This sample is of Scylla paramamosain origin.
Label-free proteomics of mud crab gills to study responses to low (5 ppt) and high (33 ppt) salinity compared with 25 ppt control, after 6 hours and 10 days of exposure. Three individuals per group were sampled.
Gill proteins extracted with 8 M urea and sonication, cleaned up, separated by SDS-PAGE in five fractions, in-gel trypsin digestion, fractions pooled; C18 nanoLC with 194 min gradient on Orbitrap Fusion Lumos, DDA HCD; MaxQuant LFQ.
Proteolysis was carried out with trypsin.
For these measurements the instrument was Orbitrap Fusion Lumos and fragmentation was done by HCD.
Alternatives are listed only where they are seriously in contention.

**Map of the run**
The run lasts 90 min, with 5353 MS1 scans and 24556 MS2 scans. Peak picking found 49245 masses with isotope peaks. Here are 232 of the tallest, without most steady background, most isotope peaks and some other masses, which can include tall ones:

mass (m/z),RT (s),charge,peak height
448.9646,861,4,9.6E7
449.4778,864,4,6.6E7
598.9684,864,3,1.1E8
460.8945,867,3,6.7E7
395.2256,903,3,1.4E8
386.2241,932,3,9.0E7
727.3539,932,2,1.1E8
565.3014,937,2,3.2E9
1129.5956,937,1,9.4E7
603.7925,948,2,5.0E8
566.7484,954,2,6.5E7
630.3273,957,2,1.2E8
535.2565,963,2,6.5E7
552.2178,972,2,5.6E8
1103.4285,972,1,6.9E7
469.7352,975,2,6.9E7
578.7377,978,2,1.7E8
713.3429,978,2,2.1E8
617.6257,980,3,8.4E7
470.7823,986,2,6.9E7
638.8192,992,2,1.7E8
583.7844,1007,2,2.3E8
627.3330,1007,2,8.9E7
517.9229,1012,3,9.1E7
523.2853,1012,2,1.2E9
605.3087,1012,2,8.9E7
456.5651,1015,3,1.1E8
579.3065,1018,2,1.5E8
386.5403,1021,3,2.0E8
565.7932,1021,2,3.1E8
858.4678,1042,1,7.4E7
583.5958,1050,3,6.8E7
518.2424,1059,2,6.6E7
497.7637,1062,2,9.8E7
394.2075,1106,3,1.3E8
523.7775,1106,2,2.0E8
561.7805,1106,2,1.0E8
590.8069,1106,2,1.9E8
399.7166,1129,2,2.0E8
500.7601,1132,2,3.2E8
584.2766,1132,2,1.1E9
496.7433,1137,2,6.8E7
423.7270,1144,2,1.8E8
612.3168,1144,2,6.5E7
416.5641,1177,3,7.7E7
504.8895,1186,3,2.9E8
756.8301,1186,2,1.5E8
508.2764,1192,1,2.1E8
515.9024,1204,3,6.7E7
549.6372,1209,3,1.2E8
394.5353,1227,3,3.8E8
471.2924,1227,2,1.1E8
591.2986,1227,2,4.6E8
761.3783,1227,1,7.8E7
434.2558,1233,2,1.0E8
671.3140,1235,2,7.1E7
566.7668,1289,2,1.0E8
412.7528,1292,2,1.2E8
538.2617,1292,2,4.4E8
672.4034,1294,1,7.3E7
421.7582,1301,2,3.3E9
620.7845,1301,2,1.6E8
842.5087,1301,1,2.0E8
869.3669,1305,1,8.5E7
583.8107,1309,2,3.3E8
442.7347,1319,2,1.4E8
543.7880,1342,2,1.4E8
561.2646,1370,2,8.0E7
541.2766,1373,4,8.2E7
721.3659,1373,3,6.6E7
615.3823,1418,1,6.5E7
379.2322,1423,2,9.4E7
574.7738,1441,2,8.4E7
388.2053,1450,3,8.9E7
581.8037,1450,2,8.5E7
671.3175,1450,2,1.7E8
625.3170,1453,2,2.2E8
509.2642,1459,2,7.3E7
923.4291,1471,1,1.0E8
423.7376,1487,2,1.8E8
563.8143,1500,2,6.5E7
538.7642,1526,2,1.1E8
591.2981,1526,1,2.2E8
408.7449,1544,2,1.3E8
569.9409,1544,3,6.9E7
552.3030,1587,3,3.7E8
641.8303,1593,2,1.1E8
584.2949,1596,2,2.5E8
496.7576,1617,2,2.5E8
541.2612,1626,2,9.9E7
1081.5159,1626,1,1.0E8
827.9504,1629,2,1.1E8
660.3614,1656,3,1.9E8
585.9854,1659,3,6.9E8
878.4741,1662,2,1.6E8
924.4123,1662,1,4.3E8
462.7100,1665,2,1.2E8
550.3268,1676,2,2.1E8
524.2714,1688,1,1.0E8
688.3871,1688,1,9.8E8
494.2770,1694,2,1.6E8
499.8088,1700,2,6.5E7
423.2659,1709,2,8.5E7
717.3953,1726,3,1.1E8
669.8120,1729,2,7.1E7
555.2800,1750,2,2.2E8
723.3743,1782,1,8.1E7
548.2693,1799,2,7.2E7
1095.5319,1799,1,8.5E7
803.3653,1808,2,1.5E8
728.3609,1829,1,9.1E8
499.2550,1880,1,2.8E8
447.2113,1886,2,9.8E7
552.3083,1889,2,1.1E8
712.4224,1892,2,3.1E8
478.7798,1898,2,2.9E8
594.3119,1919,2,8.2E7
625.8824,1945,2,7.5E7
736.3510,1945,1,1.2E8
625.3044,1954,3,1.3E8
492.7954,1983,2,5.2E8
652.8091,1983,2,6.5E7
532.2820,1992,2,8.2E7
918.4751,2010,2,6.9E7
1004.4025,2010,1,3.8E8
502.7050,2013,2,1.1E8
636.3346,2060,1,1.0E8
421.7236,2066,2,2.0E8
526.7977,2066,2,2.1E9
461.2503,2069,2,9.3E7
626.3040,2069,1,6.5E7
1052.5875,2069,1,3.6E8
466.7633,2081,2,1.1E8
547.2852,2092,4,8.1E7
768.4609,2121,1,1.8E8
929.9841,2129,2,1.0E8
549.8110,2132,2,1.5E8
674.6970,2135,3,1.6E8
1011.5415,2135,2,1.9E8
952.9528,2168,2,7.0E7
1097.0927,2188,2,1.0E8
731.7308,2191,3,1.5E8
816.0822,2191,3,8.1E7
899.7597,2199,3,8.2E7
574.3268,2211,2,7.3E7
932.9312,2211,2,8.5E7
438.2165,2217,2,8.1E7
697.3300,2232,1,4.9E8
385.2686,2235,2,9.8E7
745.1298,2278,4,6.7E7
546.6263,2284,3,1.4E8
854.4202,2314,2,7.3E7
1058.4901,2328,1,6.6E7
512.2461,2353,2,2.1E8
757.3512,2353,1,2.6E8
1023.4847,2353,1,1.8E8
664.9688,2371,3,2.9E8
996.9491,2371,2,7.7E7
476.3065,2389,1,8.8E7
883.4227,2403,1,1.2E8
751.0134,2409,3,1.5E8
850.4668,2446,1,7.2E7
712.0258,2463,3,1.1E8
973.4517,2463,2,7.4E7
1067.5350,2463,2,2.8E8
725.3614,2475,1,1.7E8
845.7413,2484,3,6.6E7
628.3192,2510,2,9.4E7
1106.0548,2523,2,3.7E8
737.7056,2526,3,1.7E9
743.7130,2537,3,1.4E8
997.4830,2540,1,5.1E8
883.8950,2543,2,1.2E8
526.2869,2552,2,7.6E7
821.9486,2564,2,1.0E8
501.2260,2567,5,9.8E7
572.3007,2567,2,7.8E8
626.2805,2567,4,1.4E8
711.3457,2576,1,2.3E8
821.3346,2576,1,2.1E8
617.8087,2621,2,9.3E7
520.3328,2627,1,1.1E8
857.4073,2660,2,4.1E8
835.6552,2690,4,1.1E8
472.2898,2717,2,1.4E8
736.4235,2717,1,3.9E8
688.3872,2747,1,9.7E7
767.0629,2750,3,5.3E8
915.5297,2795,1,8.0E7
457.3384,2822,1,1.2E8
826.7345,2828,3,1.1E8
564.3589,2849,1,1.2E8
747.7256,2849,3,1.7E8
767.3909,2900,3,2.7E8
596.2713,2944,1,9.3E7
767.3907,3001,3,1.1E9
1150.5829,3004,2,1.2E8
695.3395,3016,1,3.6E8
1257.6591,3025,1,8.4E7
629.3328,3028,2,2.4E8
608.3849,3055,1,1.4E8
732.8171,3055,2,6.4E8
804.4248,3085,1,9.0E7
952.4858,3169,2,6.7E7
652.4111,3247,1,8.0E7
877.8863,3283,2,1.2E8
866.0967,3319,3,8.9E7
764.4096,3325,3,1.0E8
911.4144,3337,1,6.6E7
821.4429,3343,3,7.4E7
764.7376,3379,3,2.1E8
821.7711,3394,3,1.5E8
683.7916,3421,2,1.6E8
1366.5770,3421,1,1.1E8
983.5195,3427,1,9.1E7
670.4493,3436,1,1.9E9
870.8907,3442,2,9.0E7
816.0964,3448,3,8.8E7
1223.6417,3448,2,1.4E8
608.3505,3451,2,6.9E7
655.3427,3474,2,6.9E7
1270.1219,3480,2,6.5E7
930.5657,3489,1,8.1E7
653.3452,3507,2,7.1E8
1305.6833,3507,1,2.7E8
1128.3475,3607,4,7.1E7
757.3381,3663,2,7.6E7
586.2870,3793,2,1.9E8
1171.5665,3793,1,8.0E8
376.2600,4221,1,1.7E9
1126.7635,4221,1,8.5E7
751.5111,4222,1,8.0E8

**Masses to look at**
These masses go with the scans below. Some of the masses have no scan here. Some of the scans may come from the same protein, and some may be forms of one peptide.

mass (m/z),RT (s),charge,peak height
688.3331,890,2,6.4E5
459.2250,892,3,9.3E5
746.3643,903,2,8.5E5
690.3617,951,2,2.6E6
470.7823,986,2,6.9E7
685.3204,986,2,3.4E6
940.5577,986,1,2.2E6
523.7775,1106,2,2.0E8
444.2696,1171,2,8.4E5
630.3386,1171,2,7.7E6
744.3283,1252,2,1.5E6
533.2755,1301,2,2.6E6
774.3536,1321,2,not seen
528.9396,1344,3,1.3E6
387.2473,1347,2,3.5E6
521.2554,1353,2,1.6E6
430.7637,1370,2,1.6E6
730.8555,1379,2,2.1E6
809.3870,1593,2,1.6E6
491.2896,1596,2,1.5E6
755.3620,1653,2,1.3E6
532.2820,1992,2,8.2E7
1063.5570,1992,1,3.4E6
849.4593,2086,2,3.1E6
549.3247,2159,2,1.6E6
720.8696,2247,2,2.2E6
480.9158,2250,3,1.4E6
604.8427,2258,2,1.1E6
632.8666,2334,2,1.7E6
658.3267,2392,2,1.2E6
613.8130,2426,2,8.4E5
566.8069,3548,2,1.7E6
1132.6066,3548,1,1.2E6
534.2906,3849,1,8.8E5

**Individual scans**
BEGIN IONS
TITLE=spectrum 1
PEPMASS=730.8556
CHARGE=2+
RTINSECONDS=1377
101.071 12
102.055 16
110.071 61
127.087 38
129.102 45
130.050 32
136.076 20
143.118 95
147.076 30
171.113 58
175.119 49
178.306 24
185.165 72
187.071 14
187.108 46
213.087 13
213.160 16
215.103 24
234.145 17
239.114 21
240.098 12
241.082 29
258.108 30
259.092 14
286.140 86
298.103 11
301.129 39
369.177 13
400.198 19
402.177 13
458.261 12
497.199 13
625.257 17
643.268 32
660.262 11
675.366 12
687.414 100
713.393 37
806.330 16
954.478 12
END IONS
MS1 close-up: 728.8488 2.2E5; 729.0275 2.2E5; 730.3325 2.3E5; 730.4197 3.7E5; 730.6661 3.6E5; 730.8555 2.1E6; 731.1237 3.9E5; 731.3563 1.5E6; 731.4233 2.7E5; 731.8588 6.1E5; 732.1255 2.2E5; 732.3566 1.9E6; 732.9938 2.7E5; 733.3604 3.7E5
Peptide candidates:
* LVEGEEEAEQLSK [0.90]
From: Uncharacterized protein (O3P69_002990, A0AAW0UIM7)
Fragment annotation: 101.071 = immonium Q, 102.055 = immonium E, 129.102 = y1-H2O, 185.165 = a2, 213.160 = b2, 234.145 = y2, 458.261 = y4-NH3, 675.366 = y6

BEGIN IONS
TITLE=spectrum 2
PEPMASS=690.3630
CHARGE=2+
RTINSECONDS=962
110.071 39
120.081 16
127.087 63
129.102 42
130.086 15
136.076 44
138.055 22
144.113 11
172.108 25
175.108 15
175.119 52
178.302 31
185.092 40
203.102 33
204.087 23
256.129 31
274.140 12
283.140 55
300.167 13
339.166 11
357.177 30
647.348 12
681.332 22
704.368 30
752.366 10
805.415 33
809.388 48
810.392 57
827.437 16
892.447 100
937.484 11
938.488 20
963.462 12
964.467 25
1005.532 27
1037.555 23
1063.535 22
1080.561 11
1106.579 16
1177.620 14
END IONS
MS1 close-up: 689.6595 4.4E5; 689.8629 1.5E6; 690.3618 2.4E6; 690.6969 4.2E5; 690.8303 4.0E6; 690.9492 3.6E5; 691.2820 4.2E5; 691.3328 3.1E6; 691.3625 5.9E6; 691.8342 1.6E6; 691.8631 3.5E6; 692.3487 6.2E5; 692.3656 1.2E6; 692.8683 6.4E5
Peptide candidates:
* TTATISTGGSSVAAR [0.99]
From: Calponin-homology (CH) domain-containing protein (O3P69_019218, A0AAW0SWZ8)
Fragment annotation: 175.108 = a2, 175.119 = y1, 185.092 = b2-H2O, 203.102 = b2, 256.129 = b3-H2O, 274.140 = b3, 300.167 = y3-NH3, 357.177 = b4-H2O, 647.348 = y7, 704.368 = y8, 805.415 = y9, 892.447 = y10, 1005.532 = y11, 1063.535 = b12, 1106.579 = y12, 1177.620 = y13

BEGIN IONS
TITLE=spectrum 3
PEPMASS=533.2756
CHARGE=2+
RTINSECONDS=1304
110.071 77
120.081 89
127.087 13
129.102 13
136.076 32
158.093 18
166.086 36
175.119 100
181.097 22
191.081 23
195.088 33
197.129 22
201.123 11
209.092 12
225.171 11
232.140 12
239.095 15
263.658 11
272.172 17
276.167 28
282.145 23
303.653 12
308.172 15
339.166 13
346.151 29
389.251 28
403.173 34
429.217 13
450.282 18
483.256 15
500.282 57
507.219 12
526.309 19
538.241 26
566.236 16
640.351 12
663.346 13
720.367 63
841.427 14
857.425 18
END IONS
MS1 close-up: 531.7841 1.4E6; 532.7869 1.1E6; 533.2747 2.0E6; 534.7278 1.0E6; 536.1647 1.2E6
Peptide candidates: no confident match

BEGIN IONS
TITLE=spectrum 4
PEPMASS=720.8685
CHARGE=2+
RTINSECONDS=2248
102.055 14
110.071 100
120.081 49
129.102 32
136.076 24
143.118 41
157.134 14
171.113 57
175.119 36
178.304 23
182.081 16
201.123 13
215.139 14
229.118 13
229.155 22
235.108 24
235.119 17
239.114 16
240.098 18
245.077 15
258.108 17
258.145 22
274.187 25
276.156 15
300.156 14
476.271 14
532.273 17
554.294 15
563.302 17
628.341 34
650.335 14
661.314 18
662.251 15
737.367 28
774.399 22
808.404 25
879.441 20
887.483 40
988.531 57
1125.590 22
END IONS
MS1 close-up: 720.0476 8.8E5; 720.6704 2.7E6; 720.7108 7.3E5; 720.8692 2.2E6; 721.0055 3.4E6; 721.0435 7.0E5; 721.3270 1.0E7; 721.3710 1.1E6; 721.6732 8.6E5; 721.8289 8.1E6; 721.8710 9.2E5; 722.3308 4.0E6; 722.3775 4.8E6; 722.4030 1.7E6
Peptide candidates:
* DSIHTLIEEEVR [0.99]
From: palmitoyl-protein hydrolase (O3P69_002570, A0AAW0UNW6)
Fragment annotation: 102.055 = immonium E, 110.071 = immonium H, 175.119 = y1, 274.187 = y2, 532.273 = y4, 554.294 = y9-H2O++, 563.302 = y9++, 661.314 = y5, 774.399 = y6, 887.483 = y7, 988.531 = y8, 1125.590 = y9

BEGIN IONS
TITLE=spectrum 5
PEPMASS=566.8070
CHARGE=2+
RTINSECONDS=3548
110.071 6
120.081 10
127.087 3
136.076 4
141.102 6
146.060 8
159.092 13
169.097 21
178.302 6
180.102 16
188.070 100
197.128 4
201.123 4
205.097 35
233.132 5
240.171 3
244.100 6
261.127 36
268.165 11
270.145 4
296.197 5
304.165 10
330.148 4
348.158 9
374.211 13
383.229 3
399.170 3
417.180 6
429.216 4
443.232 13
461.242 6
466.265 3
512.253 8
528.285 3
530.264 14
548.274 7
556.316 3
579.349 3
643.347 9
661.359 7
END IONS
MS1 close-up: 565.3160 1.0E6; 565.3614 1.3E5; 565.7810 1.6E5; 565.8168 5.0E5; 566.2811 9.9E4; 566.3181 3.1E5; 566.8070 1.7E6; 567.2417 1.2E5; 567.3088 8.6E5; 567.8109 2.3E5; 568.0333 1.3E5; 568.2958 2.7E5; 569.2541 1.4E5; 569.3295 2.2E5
Peptide candidates:
* IM(ox)ISSIPAVW [0.99]
From: Uncharacterized protein (D2DSY8)
Fragment annotation: 159.092 = immonium W, 197.128 = b2-CH4SO, 205.097 = y1, 233.132 = a2, 261.127 = b2, 268.165 = int PAV, 304.165 = y2, 330.148 = int M(ox)IS-H2O, 348.158 = int M(ox)IS, 374.211 = b3, 443.232 = b4-H2O, 461.242 = b4, 530.264 = b5-H2O, 548.274 = b5, 643.347 = b6-H2O, 661.359 = b6

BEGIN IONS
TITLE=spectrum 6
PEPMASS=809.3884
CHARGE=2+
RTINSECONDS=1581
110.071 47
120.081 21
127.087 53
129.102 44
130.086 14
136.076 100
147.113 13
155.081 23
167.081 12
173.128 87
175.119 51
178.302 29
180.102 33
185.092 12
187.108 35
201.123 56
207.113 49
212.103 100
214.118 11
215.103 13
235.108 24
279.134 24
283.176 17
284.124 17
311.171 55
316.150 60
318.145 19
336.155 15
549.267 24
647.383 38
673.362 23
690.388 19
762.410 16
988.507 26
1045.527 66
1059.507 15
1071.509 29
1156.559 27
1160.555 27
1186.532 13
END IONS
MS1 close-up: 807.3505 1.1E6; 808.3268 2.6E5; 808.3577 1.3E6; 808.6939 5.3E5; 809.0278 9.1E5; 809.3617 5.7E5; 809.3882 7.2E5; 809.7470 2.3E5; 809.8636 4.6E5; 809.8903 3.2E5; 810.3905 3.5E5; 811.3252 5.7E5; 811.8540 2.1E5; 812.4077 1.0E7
Peptide candidates: no peptide assigned

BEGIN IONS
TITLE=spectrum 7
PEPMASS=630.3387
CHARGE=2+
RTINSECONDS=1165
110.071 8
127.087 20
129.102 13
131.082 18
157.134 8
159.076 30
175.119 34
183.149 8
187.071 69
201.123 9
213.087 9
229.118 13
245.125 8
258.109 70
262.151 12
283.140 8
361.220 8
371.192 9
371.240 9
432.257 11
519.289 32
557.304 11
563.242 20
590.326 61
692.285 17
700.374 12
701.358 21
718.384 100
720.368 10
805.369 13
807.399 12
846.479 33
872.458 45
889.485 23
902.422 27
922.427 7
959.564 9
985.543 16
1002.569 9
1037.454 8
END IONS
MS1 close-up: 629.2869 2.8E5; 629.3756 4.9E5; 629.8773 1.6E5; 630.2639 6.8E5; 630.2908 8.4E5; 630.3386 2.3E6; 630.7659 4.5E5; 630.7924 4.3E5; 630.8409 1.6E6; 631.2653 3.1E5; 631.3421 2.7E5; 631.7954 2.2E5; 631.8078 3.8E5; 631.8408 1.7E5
Peptide candidates:
* DAALK(carb)QASAVSR [0.90]
From: Endoplasmic reticulum transmembrane protein (O3P69_002627, A0AAW0ULD1)
Fragment annotation: 159.076 = a2, 175.119 = y1, 187.071 = b2, 245.125 = y2-NH3, 258.109 = b3, 262.151 = y2, 361.220 = y3, 371.192 = b4, 432.257 = y4, 519.289 = y5, 590.326 = y6, 700.374 = y7-H2O, 701.358 = y7-NH3, 718.384 = y7, 872.458 = y8-NH3, 889.485 = y8, 985.543 = y9-NH3, 1002.569 = y9

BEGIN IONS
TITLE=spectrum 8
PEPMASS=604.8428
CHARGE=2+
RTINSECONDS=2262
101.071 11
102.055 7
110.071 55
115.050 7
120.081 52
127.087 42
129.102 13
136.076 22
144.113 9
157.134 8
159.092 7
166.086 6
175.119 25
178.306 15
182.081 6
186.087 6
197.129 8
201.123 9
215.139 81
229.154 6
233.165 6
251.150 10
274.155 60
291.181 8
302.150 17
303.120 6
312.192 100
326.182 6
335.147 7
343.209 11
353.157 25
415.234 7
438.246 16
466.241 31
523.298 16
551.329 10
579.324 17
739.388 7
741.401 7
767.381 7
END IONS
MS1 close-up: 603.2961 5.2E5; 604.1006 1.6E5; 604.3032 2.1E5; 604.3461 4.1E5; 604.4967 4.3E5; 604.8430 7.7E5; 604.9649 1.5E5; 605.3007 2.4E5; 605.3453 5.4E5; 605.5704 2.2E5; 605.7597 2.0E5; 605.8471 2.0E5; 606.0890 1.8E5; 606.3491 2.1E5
Peptide candidates: none found

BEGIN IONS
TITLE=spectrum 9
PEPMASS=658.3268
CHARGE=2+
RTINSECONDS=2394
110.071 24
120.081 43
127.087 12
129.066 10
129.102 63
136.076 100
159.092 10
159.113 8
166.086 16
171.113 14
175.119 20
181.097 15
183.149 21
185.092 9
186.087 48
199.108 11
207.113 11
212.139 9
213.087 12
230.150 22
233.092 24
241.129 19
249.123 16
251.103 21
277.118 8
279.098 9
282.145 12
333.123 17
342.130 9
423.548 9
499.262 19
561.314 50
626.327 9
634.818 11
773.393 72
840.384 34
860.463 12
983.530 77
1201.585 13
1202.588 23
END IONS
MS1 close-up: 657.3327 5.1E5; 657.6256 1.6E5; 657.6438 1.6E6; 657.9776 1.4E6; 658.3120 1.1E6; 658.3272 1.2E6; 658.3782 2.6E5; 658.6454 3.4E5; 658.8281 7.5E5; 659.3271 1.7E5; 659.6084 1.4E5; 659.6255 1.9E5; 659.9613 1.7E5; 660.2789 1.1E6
Peptide candidates:
* AGGM(ox)PIPDISWR [0.99]
From: Ig-like domain-containing protein (O3P69_017703, A0AAW0TXX7)
Fragment annotation: 129.066 = b2, 159.092 = immonium W, 175.119 = y1, 186.087 = b3, 333.123 = b4, 561.314 = y4, 626.327 = precursor-CH4SO++, 773.393 = y6, 983.530 = y8

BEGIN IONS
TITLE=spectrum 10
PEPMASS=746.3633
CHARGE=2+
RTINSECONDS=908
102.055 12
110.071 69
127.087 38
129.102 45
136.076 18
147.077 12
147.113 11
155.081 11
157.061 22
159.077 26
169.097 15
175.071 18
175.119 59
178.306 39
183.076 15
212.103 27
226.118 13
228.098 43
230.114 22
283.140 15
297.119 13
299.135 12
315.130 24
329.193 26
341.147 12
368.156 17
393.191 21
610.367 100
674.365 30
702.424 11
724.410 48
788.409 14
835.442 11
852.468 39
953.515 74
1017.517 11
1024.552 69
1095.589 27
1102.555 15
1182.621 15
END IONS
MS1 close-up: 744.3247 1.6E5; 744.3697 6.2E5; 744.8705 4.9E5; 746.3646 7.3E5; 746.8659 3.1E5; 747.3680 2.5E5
Peptide candidates:
* SSASAATQNPAIAM(ox)R [0.90]
From: 3-oxoacid CoA-transferase (O3P69_010005, A0AAW0SNW3)
Fragment annotation: 147.077 = a2, 157.061 = b2-H2O, 175.071 = b2, 175.119 = y1, 212.103 = int ASA-H2O, 228.098 = b3-H2O, 230.114 = int ASA, 283.140 = int NPA, 315.130 = b4-H2O, 329.193 = y3-CH4SO, 393.191 = y3, 610.367 = y6-CH4SO, 674.365 = y6, 724.410 = y7-CH4SO, 788.409 = y7, 852.468 = y8-CH4SO, 953.515 = y9-CH4SO, 1017.517 = y9, 1024.552 = y10-CH4SO, 1095.589 = y11-CH4SO, 1182.621 = y12-CH4SO

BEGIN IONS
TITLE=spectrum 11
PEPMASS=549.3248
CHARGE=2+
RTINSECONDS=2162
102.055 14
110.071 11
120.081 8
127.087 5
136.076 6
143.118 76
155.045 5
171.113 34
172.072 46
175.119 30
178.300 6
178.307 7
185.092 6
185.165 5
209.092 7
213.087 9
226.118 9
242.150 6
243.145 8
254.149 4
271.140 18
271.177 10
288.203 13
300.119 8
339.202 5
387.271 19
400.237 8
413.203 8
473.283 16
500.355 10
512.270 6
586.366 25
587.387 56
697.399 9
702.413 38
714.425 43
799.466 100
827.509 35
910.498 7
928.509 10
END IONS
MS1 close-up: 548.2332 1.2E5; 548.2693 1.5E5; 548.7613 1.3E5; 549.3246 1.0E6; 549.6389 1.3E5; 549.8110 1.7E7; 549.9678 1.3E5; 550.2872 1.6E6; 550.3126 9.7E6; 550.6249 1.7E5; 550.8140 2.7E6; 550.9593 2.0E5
Peptide candidates:
* GNVLQIANIR [0.99]
From: Ig-like domain-containing protein (O3P69_017703, A0AAW0TXX7)
Fragment annotation: 155.045 = b2-NH3, 172.072 = b2, 175.119 = y1, 243.145 = a3, 271.140 = b3, 271.177 = y2-NH3, 288.203 = y2, 473.283 = y4, 586.366 = y5, 697.399 = y6-NH3, 714.425 = y6, 827.509 = y7

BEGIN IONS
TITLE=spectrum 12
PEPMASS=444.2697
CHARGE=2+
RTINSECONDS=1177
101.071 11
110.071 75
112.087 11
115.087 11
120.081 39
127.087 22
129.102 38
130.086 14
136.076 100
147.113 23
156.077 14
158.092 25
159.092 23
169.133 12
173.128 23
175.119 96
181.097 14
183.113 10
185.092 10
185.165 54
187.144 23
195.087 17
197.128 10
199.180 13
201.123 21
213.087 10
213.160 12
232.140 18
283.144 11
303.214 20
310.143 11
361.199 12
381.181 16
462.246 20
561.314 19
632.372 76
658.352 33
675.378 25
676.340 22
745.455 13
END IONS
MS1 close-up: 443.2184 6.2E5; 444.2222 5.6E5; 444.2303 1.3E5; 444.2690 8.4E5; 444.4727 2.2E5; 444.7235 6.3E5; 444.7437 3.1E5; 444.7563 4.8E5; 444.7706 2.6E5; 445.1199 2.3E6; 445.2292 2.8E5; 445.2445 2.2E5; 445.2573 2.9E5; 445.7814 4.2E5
Peptide candidates: no peptide assigned

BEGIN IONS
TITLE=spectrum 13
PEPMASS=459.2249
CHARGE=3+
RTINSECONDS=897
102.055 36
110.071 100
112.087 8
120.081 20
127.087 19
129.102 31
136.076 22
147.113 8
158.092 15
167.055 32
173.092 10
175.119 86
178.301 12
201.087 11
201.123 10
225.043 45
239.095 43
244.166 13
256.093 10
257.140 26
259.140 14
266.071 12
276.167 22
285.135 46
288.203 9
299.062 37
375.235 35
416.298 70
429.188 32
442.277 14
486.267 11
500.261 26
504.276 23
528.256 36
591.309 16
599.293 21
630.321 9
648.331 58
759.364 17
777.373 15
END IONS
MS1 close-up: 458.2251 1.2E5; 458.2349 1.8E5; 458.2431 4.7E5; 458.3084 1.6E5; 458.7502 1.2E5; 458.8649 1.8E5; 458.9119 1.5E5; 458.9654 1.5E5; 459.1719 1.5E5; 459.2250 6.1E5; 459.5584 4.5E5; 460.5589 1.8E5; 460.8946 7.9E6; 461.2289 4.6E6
Peptide candidates:
* HFSGVAEGSEVTR [0.99]
From: Uncharacterized protein (O3P69_002990, A0AAW0UIM7)
Fragment annotation: 102.055 = immonium E, 110.071 = immonium H, 112.087 = immonium R-NH3, 120.081 = immonium F, 158.092 = y1-NH3, 173.092 = int AE-CO, 175.119 = y1, 201.087 = int AE, 201.123 = int VT, 257.140 = a2, 259.140 = y2-NH3, 276.167 = y2, 285.135 = b2, 375.235 = y3, 429.188 = b4, 486.267 = y4-H2O, 500.261 = a5, 504.276 = y4, 528.256 = b5, 591.309 = y5, 599.293 = b6, 630.321 = y6-H2O, 648.331 = y6, 759.364 = y7-H2O, 777.373 = y7

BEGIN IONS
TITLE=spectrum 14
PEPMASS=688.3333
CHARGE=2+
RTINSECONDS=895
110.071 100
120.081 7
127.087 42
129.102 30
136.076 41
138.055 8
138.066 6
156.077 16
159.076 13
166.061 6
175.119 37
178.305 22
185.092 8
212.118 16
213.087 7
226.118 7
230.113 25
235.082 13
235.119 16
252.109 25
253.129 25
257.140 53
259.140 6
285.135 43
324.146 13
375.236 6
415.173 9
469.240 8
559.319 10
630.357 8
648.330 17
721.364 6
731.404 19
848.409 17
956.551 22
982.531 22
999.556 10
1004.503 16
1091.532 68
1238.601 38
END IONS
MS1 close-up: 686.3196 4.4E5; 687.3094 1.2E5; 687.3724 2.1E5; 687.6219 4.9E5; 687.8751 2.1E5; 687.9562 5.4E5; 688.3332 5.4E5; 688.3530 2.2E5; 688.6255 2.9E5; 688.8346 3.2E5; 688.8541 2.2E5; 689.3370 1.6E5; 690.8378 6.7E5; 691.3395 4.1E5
The same neutral mass as scan 13, at another charge and at about the same time. Shared peaks include that scan's b2, y1, y3 and y6.
Peptide candidates:
* HFSGVAEGSEVTR [0.99]
From: Uncharacterized protein (O3P69_002990, A0AAW0UIM7)
Fragment annotation: 110.071 = immonium H, 120.081 = immonium F, 175.119 = y1, 257.140 = a2, 259.140 = y2-NH3, 285.135 = b2, 375.236 = y3, 648.330 = y6, 848.409 = y8, 1004.503 = y10, 1091.532 = y11, 1238.601 = y12

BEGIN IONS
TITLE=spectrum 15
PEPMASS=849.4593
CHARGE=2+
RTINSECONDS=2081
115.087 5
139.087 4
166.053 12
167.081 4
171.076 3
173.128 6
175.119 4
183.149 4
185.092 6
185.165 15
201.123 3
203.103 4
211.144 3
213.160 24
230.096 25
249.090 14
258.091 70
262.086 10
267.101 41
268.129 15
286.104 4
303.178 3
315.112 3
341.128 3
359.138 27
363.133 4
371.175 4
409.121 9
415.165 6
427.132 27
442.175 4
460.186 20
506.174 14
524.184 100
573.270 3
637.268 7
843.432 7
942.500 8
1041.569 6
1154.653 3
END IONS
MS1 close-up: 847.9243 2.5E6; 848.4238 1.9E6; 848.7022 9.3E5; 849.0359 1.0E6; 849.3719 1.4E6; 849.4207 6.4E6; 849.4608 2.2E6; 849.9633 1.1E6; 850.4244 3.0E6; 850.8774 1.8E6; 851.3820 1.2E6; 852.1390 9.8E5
Peptide candidates:
* TVAGNTLVVGGQESPLR [0.75]
* another sequence or form [0.25]
From: Malectin domain-containing protein (O3P69_010704, A0AAW0TGD3), if the peptide is right
Fragment annotation: 173.128 = a2, 175.119 = y1, 201.123 = b2, 843.432 = y8, 942.500 = y9, 1041.569 = y10, 1154.653 = y11

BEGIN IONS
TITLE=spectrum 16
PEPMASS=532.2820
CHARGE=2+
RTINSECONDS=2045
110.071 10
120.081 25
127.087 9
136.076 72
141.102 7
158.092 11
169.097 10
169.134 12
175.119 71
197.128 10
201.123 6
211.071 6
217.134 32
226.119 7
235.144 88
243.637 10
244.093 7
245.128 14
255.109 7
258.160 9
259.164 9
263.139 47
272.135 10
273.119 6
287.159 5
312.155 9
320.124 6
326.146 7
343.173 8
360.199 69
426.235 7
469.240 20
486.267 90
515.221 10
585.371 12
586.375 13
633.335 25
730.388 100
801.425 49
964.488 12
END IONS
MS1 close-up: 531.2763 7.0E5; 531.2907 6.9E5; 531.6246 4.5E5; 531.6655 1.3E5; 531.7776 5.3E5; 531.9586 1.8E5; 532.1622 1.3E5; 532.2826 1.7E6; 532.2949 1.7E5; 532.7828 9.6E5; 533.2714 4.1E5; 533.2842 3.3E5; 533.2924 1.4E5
Peptide candidates:
* VYAPFPVDR [0.99]
From: Uncharacterized protein (D2DSY8)
Fragment annotation: 120.081 = immonium F, 136.076 = immonium Y, 141.102 = int AP-CO, 158.092 = y1-NH3, 169.097 = int AP, 169.134 = int PV-CO, 175.119 = y1, 197.128 = int PV, 235.144 = a2, 243.637 = y4++, 245.128 = b2-H2O, 263.139 = b2, 272.135 = y2-H2O, 273.119 = y2-NH3, 312.155 = int PVD, 469.240 = y4-NH3, 486.267 = y4, 633.335 = y5, 730.388 = y6, 801.425 = y7, 964.488 = y8

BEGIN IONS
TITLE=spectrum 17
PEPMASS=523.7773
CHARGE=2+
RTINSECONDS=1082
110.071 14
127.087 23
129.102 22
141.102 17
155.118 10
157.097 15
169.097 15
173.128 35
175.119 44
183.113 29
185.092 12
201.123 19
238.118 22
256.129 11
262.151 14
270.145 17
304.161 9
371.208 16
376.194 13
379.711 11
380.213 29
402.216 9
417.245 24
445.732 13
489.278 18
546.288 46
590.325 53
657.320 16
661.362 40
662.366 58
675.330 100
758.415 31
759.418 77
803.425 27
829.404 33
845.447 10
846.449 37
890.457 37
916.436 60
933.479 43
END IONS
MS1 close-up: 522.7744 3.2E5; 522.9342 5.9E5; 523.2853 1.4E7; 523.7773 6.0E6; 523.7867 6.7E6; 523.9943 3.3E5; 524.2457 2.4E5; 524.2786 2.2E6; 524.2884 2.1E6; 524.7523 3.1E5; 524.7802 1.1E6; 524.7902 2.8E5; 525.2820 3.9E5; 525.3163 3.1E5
Peptide candidates:
* LEKELEER as its M+1 isotope [0.75]
* another sequence or form [0.25]
Fragment annotation: 175.119 = y1, 304.161 = y2, 402.216 = y6++, 546.288 = y4, 657.320 = y5-H2O, 675.330 = y5, 803.425 = y6

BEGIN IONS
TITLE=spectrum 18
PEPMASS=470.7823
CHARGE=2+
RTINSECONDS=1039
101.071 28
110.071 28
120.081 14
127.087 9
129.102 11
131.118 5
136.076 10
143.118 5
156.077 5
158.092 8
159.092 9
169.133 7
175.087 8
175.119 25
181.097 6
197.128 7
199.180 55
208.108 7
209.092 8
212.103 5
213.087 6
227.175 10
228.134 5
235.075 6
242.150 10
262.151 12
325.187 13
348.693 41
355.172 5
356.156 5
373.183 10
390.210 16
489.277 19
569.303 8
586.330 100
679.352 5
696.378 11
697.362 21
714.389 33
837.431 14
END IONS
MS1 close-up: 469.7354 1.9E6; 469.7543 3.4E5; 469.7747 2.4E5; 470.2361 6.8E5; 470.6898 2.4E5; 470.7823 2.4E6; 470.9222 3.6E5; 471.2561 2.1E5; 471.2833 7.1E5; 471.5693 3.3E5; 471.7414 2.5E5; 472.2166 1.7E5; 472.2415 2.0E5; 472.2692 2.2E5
Peptide candidates:
* GALLPVQSR [0.98]
From: DUF3668 domain-containing protein (O3P69_001494, A0AAW0UY33)
Fragment annotation: 101.071 = a2, 158.092 = y1-NH3, 175.119 = y1, 242.150 = b3, 262.151 = y2, 325.187 = int PVQ, 373.183 = y3-NH3, 390.210 = y3, 489.277 = y4, 569.303 = y5-NH3, 586.330 = y5

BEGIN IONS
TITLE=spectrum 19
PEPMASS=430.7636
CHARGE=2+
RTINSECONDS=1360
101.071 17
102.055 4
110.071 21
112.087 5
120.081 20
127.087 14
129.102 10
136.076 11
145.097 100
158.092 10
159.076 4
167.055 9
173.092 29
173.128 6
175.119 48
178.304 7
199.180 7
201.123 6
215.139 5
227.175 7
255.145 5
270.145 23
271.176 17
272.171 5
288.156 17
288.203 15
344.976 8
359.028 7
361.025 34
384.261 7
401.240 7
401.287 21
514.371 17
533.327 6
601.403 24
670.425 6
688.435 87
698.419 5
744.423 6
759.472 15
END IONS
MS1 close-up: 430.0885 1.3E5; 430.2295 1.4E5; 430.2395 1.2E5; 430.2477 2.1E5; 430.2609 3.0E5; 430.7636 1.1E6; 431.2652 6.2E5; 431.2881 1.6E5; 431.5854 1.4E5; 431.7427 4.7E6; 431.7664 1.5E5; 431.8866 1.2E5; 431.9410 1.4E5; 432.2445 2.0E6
Peptide candidates:
* TASSLILR [0.99]
From: T-complex protein 1 subunit alpha (A0A096ZS66)
Fragment annotation: 112.087 = immonium R-NH3, 145.097 = a2, 158.092 = y1-NH3, 159.076 = int AS, 173.092 = b2, 173.128 = int SL-CO, 175.119 = y1, 199.180 = int LI-CO, 201.123 = int SL, 227.175 = int LI, 270.145 = int SSL-H2O, 271.176 = y2-NH3, 288.156 = int SSL, 288.203 = y2, 384.261 = y3-NH3, 401.240 = int SSLI, 401.287 = y3, 514.371 = y4, 601.403 = y5, 670.425 = y6-H2O, 688.435 = y6, 759.472 = y7

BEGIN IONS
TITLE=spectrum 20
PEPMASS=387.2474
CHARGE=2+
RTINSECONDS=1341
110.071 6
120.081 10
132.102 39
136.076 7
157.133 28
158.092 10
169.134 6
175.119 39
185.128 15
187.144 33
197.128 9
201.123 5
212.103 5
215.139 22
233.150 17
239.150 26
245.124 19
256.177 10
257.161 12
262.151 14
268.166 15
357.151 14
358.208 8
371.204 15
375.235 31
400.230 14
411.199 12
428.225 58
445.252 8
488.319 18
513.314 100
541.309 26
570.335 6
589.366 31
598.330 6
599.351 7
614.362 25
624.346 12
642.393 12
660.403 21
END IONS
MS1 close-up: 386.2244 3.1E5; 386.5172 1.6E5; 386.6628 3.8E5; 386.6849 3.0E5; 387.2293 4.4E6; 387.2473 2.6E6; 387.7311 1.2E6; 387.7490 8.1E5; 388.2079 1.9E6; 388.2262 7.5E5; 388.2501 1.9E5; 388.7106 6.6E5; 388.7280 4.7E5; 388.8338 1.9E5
Peptide candidates:
* LATLISR [0.95]
From: Endoplasmic reticulum transmembrane protein (O3P69_002627, A0AAW0ULD1)
Fragment annotation: 157.133 = a2, 158.092 = y1-NH3, 175.119 = y1, 185.128 = b2, 245.124 = y2-NH3, 262.151 = y2, 268.166 = b3-H2O, 358.208 = y3-NH3, 375.235 = y3, 488.319 = y4, 589.366 = y5, 642.393 = y6-H2O, 660.403 = y6

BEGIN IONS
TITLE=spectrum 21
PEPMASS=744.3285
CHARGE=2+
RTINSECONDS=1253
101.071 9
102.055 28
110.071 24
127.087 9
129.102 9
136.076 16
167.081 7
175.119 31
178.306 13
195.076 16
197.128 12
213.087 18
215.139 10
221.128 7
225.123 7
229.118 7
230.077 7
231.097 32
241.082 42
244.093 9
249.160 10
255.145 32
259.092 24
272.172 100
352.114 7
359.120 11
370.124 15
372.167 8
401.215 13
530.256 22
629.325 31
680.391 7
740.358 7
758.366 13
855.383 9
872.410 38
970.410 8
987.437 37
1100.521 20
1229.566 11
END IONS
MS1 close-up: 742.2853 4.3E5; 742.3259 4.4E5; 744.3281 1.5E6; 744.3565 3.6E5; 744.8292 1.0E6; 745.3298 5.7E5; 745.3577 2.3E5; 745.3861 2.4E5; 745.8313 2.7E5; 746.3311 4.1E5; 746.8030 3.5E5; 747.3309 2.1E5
Peptide candidates:
* EEELDNEVEEPR [0.99]
From: Malectin domain-containing protein (O3P69_010704, A0AAW0TGD3)
Fragment annotation: 102.055 = a1, 175.119 = y1, 229.118 = int LD, 230.077 = int DN, 231.097 = a2, 241.082 = b2-H2O, 244.093 = int NE, 255.145 = y2-NH3, 259.092 = b2, 272.172 = y2, 359.120 = int DNE, 370.124 = b3-H2O, 401.215 = y3, 530.256 = y4, 629.325 = y5, 740.358 = y6-H2O, 758.366 = y6, 855.383 = y7-NH3, 872.410 = y7, 970.410 = y8-NH3, 987.437 = y8, 1100.521 = y9, 1229.566 = y10

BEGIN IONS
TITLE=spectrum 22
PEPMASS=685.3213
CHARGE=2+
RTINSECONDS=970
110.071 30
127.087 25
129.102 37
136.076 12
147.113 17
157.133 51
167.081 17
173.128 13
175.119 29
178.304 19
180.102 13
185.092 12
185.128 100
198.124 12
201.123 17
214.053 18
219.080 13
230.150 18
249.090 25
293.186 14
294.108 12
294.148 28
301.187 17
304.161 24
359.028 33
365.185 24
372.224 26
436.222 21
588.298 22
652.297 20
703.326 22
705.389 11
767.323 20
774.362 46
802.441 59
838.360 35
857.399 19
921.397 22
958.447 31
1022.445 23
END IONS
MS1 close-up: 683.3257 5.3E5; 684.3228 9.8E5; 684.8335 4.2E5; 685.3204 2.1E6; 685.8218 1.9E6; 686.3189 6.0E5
Peptide candidates:
* LAVTM(ox)ADSEAAM(ox)K [0.99]
From: Endoplasmic reticulum transmembrane protein (O3P69_002627, A0AAW0ULD1)
Fragment annotation: 129.102 = y1-H2O, 147.113 = y1, 157.133 = a2, 185.128 = b2, 230.150 = y2-CH4SO, 294.148 = y2, 301.187 = y3-CH4SO, 365.185 = y3, 372.224 = y4-CH4SO, 436.222 = y4, 588.298 = y6-CH4SO, 652.297 = y6, 703.326 = y7-CH4SO, 767.323 = y7, 774.362 = y8-CH4SO, 838.360 = y8, 921.397 = y9-CH4SO, 1022.445 = y10-CH4SO

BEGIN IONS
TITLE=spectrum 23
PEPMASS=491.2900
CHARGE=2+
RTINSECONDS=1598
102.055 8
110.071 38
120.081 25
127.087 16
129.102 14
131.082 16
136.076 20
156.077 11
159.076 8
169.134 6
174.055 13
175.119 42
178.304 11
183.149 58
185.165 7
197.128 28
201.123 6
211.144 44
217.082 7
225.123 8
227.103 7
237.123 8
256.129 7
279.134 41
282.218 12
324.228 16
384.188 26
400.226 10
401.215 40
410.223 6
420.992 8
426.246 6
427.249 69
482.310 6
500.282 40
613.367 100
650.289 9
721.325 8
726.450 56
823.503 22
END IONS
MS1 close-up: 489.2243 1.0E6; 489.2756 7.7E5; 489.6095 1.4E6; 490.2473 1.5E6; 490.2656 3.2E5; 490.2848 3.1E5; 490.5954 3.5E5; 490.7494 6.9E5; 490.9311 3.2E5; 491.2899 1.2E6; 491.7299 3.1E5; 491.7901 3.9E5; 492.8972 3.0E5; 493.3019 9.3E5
Peptide candidates:
* SAPLLVPER [0.99]
From: Calponin-homology (CH) domain-containing protein (O3P69_019218, A0AAW0SWZ8)
Fragment annotation: 102.055 = immonium E, 131.082 = a2, 159.076 = b2, 169.134 = int VP-CO, 175.119 = y1, 183.149 = int PL-CO, 197.128 = int VP, 211.144 = int PL, 227.103 = int PE, 256.129 = b3, 324.228 = int PLL, 384.188 = y3-NH3, 401.215 = y3, 500.282 = y4, 613.367 = y5, 726.450 = y6, 823.503 = y7

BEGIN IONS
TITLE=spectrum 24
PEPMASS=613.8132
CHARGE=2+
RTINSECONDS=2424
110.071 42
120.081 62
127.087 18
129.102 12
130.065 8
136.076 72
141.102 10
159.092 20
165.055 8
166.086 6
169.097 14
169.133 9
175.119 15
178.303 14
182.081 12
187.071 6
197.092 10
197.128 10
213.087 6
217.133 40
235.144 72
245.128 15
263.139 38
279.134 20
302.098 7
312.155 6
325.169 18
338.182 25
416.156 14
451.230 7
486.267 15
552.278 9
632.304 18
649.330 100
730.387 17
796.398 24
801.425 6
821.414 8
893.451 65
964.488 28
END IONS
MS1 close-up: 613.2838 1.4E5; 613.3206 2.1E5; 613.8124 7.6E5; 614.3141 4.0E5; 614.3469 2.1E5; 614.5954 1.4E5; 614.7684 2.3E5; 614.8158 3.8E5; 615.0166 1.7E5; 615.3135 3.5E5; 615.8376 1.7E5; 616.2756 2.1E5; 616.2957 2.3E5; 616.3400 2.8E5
Relative to scan 16, this peptide measures about 163.06 Da heavier. The peaks in common include scan 16's b2. Moved by the same mass, divided by the ion's charge: that scan's y1 to 338.182 (y2 here), y4 to 649.330 (y5 here), y4++ to 325.169 (y5++ here), y5 to 796.398 (y6 here), y6 to 893.451 (y7 here).
Peptide candidates:
* VYAPFPVDRY [0.99]
From: Uncharacterized protein (D2DSY8)
Fragment annotation: 120.081 = immonium F, 136.076 = immonium Y, 141.102 = int AP-CO, 169.097 = int AP, 169.133 = int PV-CO, 182.081 = y1, 197.128 = int PV, 235.144 = a2, 245.128 = b2-H2O, 263.139 = b2, 312.155 = int PVD, 325.169 = y5++, 338.182 = y2, 552.278 = y4, 632.304 = y5-NH3, 649.330 = y5, 796.398 = y6, 893.451 = y7, 964.488 = y8

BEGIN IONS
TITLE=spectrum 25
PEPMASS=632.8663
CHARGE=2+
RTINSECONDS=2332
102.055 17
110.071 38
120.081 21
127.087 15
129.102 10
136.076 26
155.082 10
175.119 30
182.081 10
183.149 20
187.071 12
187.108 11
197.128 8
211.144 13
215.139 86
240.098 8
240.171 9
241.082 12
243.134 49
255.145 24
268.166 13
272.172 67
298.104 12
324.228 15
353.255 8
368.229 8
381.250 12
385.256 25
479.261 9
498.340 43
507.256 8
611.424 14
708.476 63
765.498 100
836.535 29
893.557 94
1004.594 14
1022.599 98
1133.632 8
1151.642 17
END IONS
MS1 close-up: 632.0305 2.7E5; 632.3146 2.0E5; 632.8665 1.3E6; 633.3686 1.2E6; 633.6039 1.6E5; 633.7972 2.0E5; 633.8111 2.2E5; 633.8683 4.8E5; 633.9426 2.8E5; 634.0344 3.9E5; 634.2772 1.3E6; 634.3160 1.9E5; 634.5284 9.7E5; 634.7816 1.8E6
Peptide candidates:
* LEEGAGPILIPR [0.99]
From: Oxaloacetate tautomerase FAHD1, mitochondrial (O3P69_014703, A0AAW0U285)
Fragment annotation: 102.055 = immonium E, 127.087 = int GP-CO, 155.082 = int GP, 175.119 = y1, 183.149 = int PI-CO, 187.071 = int EG, 211.144 = int PI, 215.139 = a2, 243.134 = b2, 255.145 = y2-NH3, 268.166 = int GPI, 272.172 = y2, 324.228 = int PIL, 368.229 = y3-NH3, 381.250 = int GPIL, 385.256 = y3, 498.340 = y4, 611.424 = y5, 708.476 = y6, 765.498 = y7, 836.535 = y8, 893.557 = y9, 1004.594 = y10-H2O, 1022.599 = y10, 1133.632 = y11-H2O, 1151.642 = y11

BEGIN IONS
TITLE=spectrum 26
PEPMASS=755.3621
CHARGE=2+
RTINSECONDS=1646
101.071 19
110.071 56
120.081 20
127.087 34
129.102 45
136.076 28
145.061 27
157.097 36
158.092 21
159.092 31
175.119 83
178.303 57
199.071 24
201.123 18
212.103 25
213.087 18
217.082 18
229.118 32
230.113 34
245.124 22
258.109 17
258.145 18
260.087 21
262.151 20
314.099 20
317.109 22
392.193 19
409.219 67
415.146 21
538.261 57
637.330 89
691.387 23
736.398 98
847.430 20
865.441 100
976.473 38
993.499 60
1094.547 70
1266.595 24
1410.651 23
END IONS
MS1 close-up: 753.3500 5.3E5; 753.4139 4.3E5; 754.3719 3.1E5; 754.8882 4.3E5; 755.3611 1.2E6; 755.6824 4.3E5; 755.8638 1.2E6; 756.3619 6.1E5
Peptide candidates:
* VGSGDTQEVVEFSR [0.99]
From: Hemocytin (O3P69_017069, A0AAW0TU39)
Fragment annotation: 101.071 = immonium Q, 120.081 = immonium F, 129.102 = a2, 145.061 = int GS, 157.097 = b2, 158.092 = y1-NH3, 175.119 = y1, 199.071 = int DT-H2O, 201.123 = int EV-CO, 212.103 = int TQ-H2O, 217.082 = int DT, 229.118 = int EV, 230.113 = int TQ, 245.124 = y2-NH3, 258.109 = int QE, 260.087 = int SGD, 262.151 = y2, 317.109 = int GSGD, 392.193 = y3-NH3, 409.219 = y3, 538.261 = y4, 637.330 = y5, 736.398 = y6, 847.430 = y7-H2O, 865.441 = y7, 976.473 = y8-NH3, 993.499 = y8, 1094.547 = y9, 1266.595 = y11, 1410.651 = y13

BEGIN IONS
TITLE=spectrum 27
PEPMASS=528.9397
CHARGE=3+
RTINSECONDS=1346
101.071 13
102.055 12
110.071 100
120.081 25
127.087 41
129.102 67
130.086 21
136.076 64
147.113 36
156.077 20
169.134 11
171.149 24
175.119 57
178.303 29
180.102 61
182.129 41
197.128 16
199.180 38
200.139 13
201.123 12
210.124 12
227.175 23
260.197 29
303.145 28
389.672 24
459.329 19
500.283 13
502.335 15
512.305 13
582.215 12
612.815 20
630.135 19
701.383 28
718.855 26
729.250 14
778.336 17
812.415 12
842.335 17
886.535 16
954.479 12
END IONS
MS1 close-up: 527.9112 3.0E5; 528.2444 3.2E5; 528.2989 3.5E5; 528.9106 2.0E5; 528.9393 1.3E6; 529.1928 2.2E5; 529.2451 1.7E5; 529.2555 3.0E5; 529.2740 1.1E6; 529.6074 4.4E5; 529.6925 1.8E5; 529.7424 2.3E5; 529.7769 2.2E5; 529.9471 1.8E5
Peptide candidates:
* (carb)-LM(ox)EEHADLQAKLK [0.25]
* LM(ox)EEHADLQAK(carb)LK [0.10]
* another sequence or form [0.65]
From: Endoplasmic reticulum transmembrane protein (O3P69_002627, A0AAW0ULD1), if the peptide is right
Fragment annotation for the first candidate: 101.071 = immonium Q, 102.055 = immonium E, 110.071 = immonium H, 129.102 = a1, 130.086 = y1-NH3, 147.113 = y1, 260.197 = y2, 459.329 = y4, 512.305 = y9++, 886.535 = y8

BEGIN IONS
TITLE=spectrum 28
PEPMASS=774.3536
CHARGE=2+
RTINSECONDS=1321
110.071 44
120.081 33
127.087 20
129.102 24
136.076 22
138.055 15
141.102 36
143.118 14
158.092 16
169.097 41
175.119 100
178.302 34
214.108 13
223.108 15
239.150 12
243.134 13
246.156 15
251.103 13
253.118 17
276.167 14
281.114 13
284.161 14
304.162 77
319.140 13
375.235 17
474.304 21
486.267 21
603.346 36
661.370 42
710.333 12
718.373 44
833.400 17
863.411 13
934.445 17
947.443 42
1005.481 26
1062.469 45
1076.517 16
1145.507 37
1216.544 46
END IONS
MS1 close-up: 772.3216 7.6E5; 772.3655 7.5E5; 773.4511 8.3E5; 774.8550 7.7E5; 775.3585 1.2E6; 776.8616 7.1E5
Peptide candidates:
* GLPAM(ox)DNDDEVVTR [0.99]
From: Calponin-homology (CH) domain-containing protein (O3P69_019218, A0AAW0SWZ8)
Fragment annotation: 143.118 = a2, 158.092 = y1-NH3, 175.119 = y1, 276.167 = y2, 375.235 = y3, 474.304 = y4, 603.346 = y5, 718.373 = y6, 833.400 = y7, 947.443 = y8, 1062.469 = y9, 1145.507 = y10-CH4SO, 1216.544 = y11-CH4SO

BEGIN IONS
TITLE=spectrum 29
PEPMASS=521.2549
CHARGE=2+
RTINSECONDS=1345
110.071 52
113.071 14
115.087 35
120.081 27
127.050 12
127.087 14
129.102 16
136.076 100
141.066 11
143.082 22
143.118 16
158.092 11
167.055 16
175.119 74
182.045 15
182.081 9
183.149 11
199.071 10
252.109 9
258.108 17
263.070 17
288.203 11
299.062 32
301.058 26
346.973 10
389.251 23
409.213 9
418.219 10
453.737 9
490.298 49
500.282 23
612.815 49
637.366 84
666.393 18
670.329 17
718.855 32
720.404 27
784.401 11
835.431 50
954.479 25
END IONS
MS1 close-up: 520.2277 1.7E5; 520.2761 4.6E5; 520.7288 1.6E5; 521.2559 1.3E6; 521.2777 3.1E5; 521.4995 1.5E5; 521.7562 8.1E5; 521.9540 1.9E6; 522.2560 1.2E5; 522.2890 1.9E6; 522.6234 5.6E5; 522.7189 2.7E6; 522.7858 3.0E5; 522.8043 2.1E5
Peptide candidates:
* AADM(ox)FTTLR [0.99]
From: Uncharacterized protein (D2DSY8)
Fragment annotation: 115.087 = a2, 120.081 = immonium F, 143.082 = b2, 158.092 = y1-NH3, 175.119 = y1, 258.108 = b3, 288.203 = y2, 389.251 = y3, 490.298 = y4, 637.366 = y5, 720.404 = y6-CH4SO, 784.401 = y6, 835.431 = y7-CH4SO

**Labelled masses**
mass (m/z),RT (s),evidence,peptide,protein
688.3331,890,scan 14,HFSGVAEGSEVTR,Uncharacterized protein (A0AAW0UIM7)
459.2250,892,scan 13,HFSGVAEGSEVTR,Uncharacterized protein (A0AAW0UIM7)
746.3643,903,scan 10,SSASAATQNPAIAM(ox)R,3-oxoacid CoA-transferase (A0AAW0SNW3)
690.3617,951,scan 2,TTATISTGGSSVAAR,Calponin-homology (CH) domain-containing protein (A0AAW0SWZ8)
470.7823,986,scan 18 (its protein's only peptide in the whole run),GALLPVQSR,DUF3668 domain-containing protein (A0AAW0UY33) (rests on one peptide)
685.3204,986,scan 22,LAVTM(ox)ADSEAAM(ox)K,Endoplasmic reticulum transmembrane protein (A0AAW0ULD1)
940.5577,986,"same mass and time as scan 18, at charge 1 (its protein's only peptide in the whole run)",GALLPVQSR,DUF3668 domain-containing protein (A0AAW0UY33) (rests on one peptide)
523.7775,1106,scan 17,LEKELEER as its M+1 isotope (uncertain),-
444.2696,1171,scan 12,unassigned,-
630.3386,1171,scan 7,DAALK(carb)QASAVSR,Endoplasmic reticulum transmembrane protein (A0AAW0ULD1)
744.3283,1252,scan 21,EEELDNEVEEPR,Malectin domain-containing protein (A0AAW0TGD3)
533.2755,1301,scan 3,unassigned,-
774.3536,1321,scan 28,GLPAM(ox)DNDDEVVTR,Calponin-homology (CH) domain-containing protein (A0AAW0SWZ8)
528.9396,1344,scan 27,(carb)-LM(ox)EEHADLQAKLK (only a guess),"Endoplasmic reticulum transmembrane protein (A0AAW0ULD1), if the peptide is right"
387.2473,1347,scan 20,LATLISR,Endoplasmic reticulum transmembrane protein (A0AAW0ULD1)
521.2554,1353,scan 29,AADM(ox)FTTLR,Uncharacterized protein (D2DSY8)
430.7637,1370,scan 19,TASSLILR,T-complex protein 1 subunit alpha (A0A096ZS66)
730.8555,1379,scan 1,LVEGEEEAEQLSK,Uncharacterized protein (A0AAW0UIM7)
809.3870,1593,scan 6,unassigned,-
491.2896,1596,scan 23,SAPLLVPER,Calponin-homology (CH) domain-containing protein (A0AAW0SWZ8)
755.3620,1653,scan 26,VGSGDTQEVVEFSR,Hemocytin (A0AAW0TU39)
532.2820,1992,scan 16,VYAPFPVDR,Uncharacterized protein (D2DSY8)
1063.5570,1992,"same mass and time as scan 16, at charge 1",VYAPFPVDR,Uncharacterized protein (D2DSY8)
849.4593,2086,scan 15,TVAGNTLVVGGQESPLR (uncertain),"Malectin domain-containing protein (A0AAW0TGD3), if the peptide is right"
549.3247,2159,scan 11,GNVLQIANIR,Ig-like domain-containing protein (A0AAW0TXX7)
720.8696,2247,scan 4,DSIHTLIEEEVR,palmitoyl-protein hydrolase (A0AAW0UNW6)
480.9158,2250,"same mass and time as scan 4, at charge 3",DSIHTLIEEEVR,palmitoyl-protein hydrolase (A0AAW0UNW6)
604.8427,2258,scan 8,unassigned,-
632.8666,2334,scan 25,LEEGAGPILIPR,"Oxaloacetate tautomerase FAHD1, mitochondrial (A0AAW0U285)"
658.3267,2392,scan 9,AGGM(ox)PIPDISWR,Ig-like domain-containing protein (A0AAW0TXX7)
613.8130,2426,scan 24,VYAPFPVDRY,Uncharacterized protein (D2DSY8)
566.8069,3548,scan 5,IM(ox)ISSIPAVW,Uncharacterized protein (D2DSY8)
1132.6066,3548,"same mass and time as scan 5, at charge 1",IM(ox)ISSIPAVW,Uncharacterized protein (D2DSY8)
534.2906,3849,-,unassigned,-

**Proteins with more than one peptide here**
- Scans 1, 13 and 14: 2 peptides of Uncharacterized protein (O3P69_002990, A0AAW0UIM7). These scans cover residues 254-266 and 324-336 of its 1498 residues.
- Scans 2, 23 and 28: 3 peptides of Calponin-homology (CH) domain-containing protein (O3P69_019218, A0AAW0SWZ8). These scans cover residues 654-667, 1011-1019 and 1967-1981 of its 3357 residues.
- Scans 5, 16, 24 and 29: 4 peptides of Uncharacterized protein (D2DSY8). These scans cover residues 9-18 and 61-79 of its 129 residues.
- Scans 7, 20 and 22: 3 peptides of Endoplasmic reticulum transmembrane protein (O3P69_002627, A0AAW0ULD1). These scans cover residues 122-141 and 196-207 of its 236 residues. Scan 27 may belong here too.
- Scans 9 and 11: 2 peptides of Ig-like domain-containing protein (O3P69_017703, A0AAW0TXX7). These scans cover residues 152-163 and 179-188 of its 358 residues.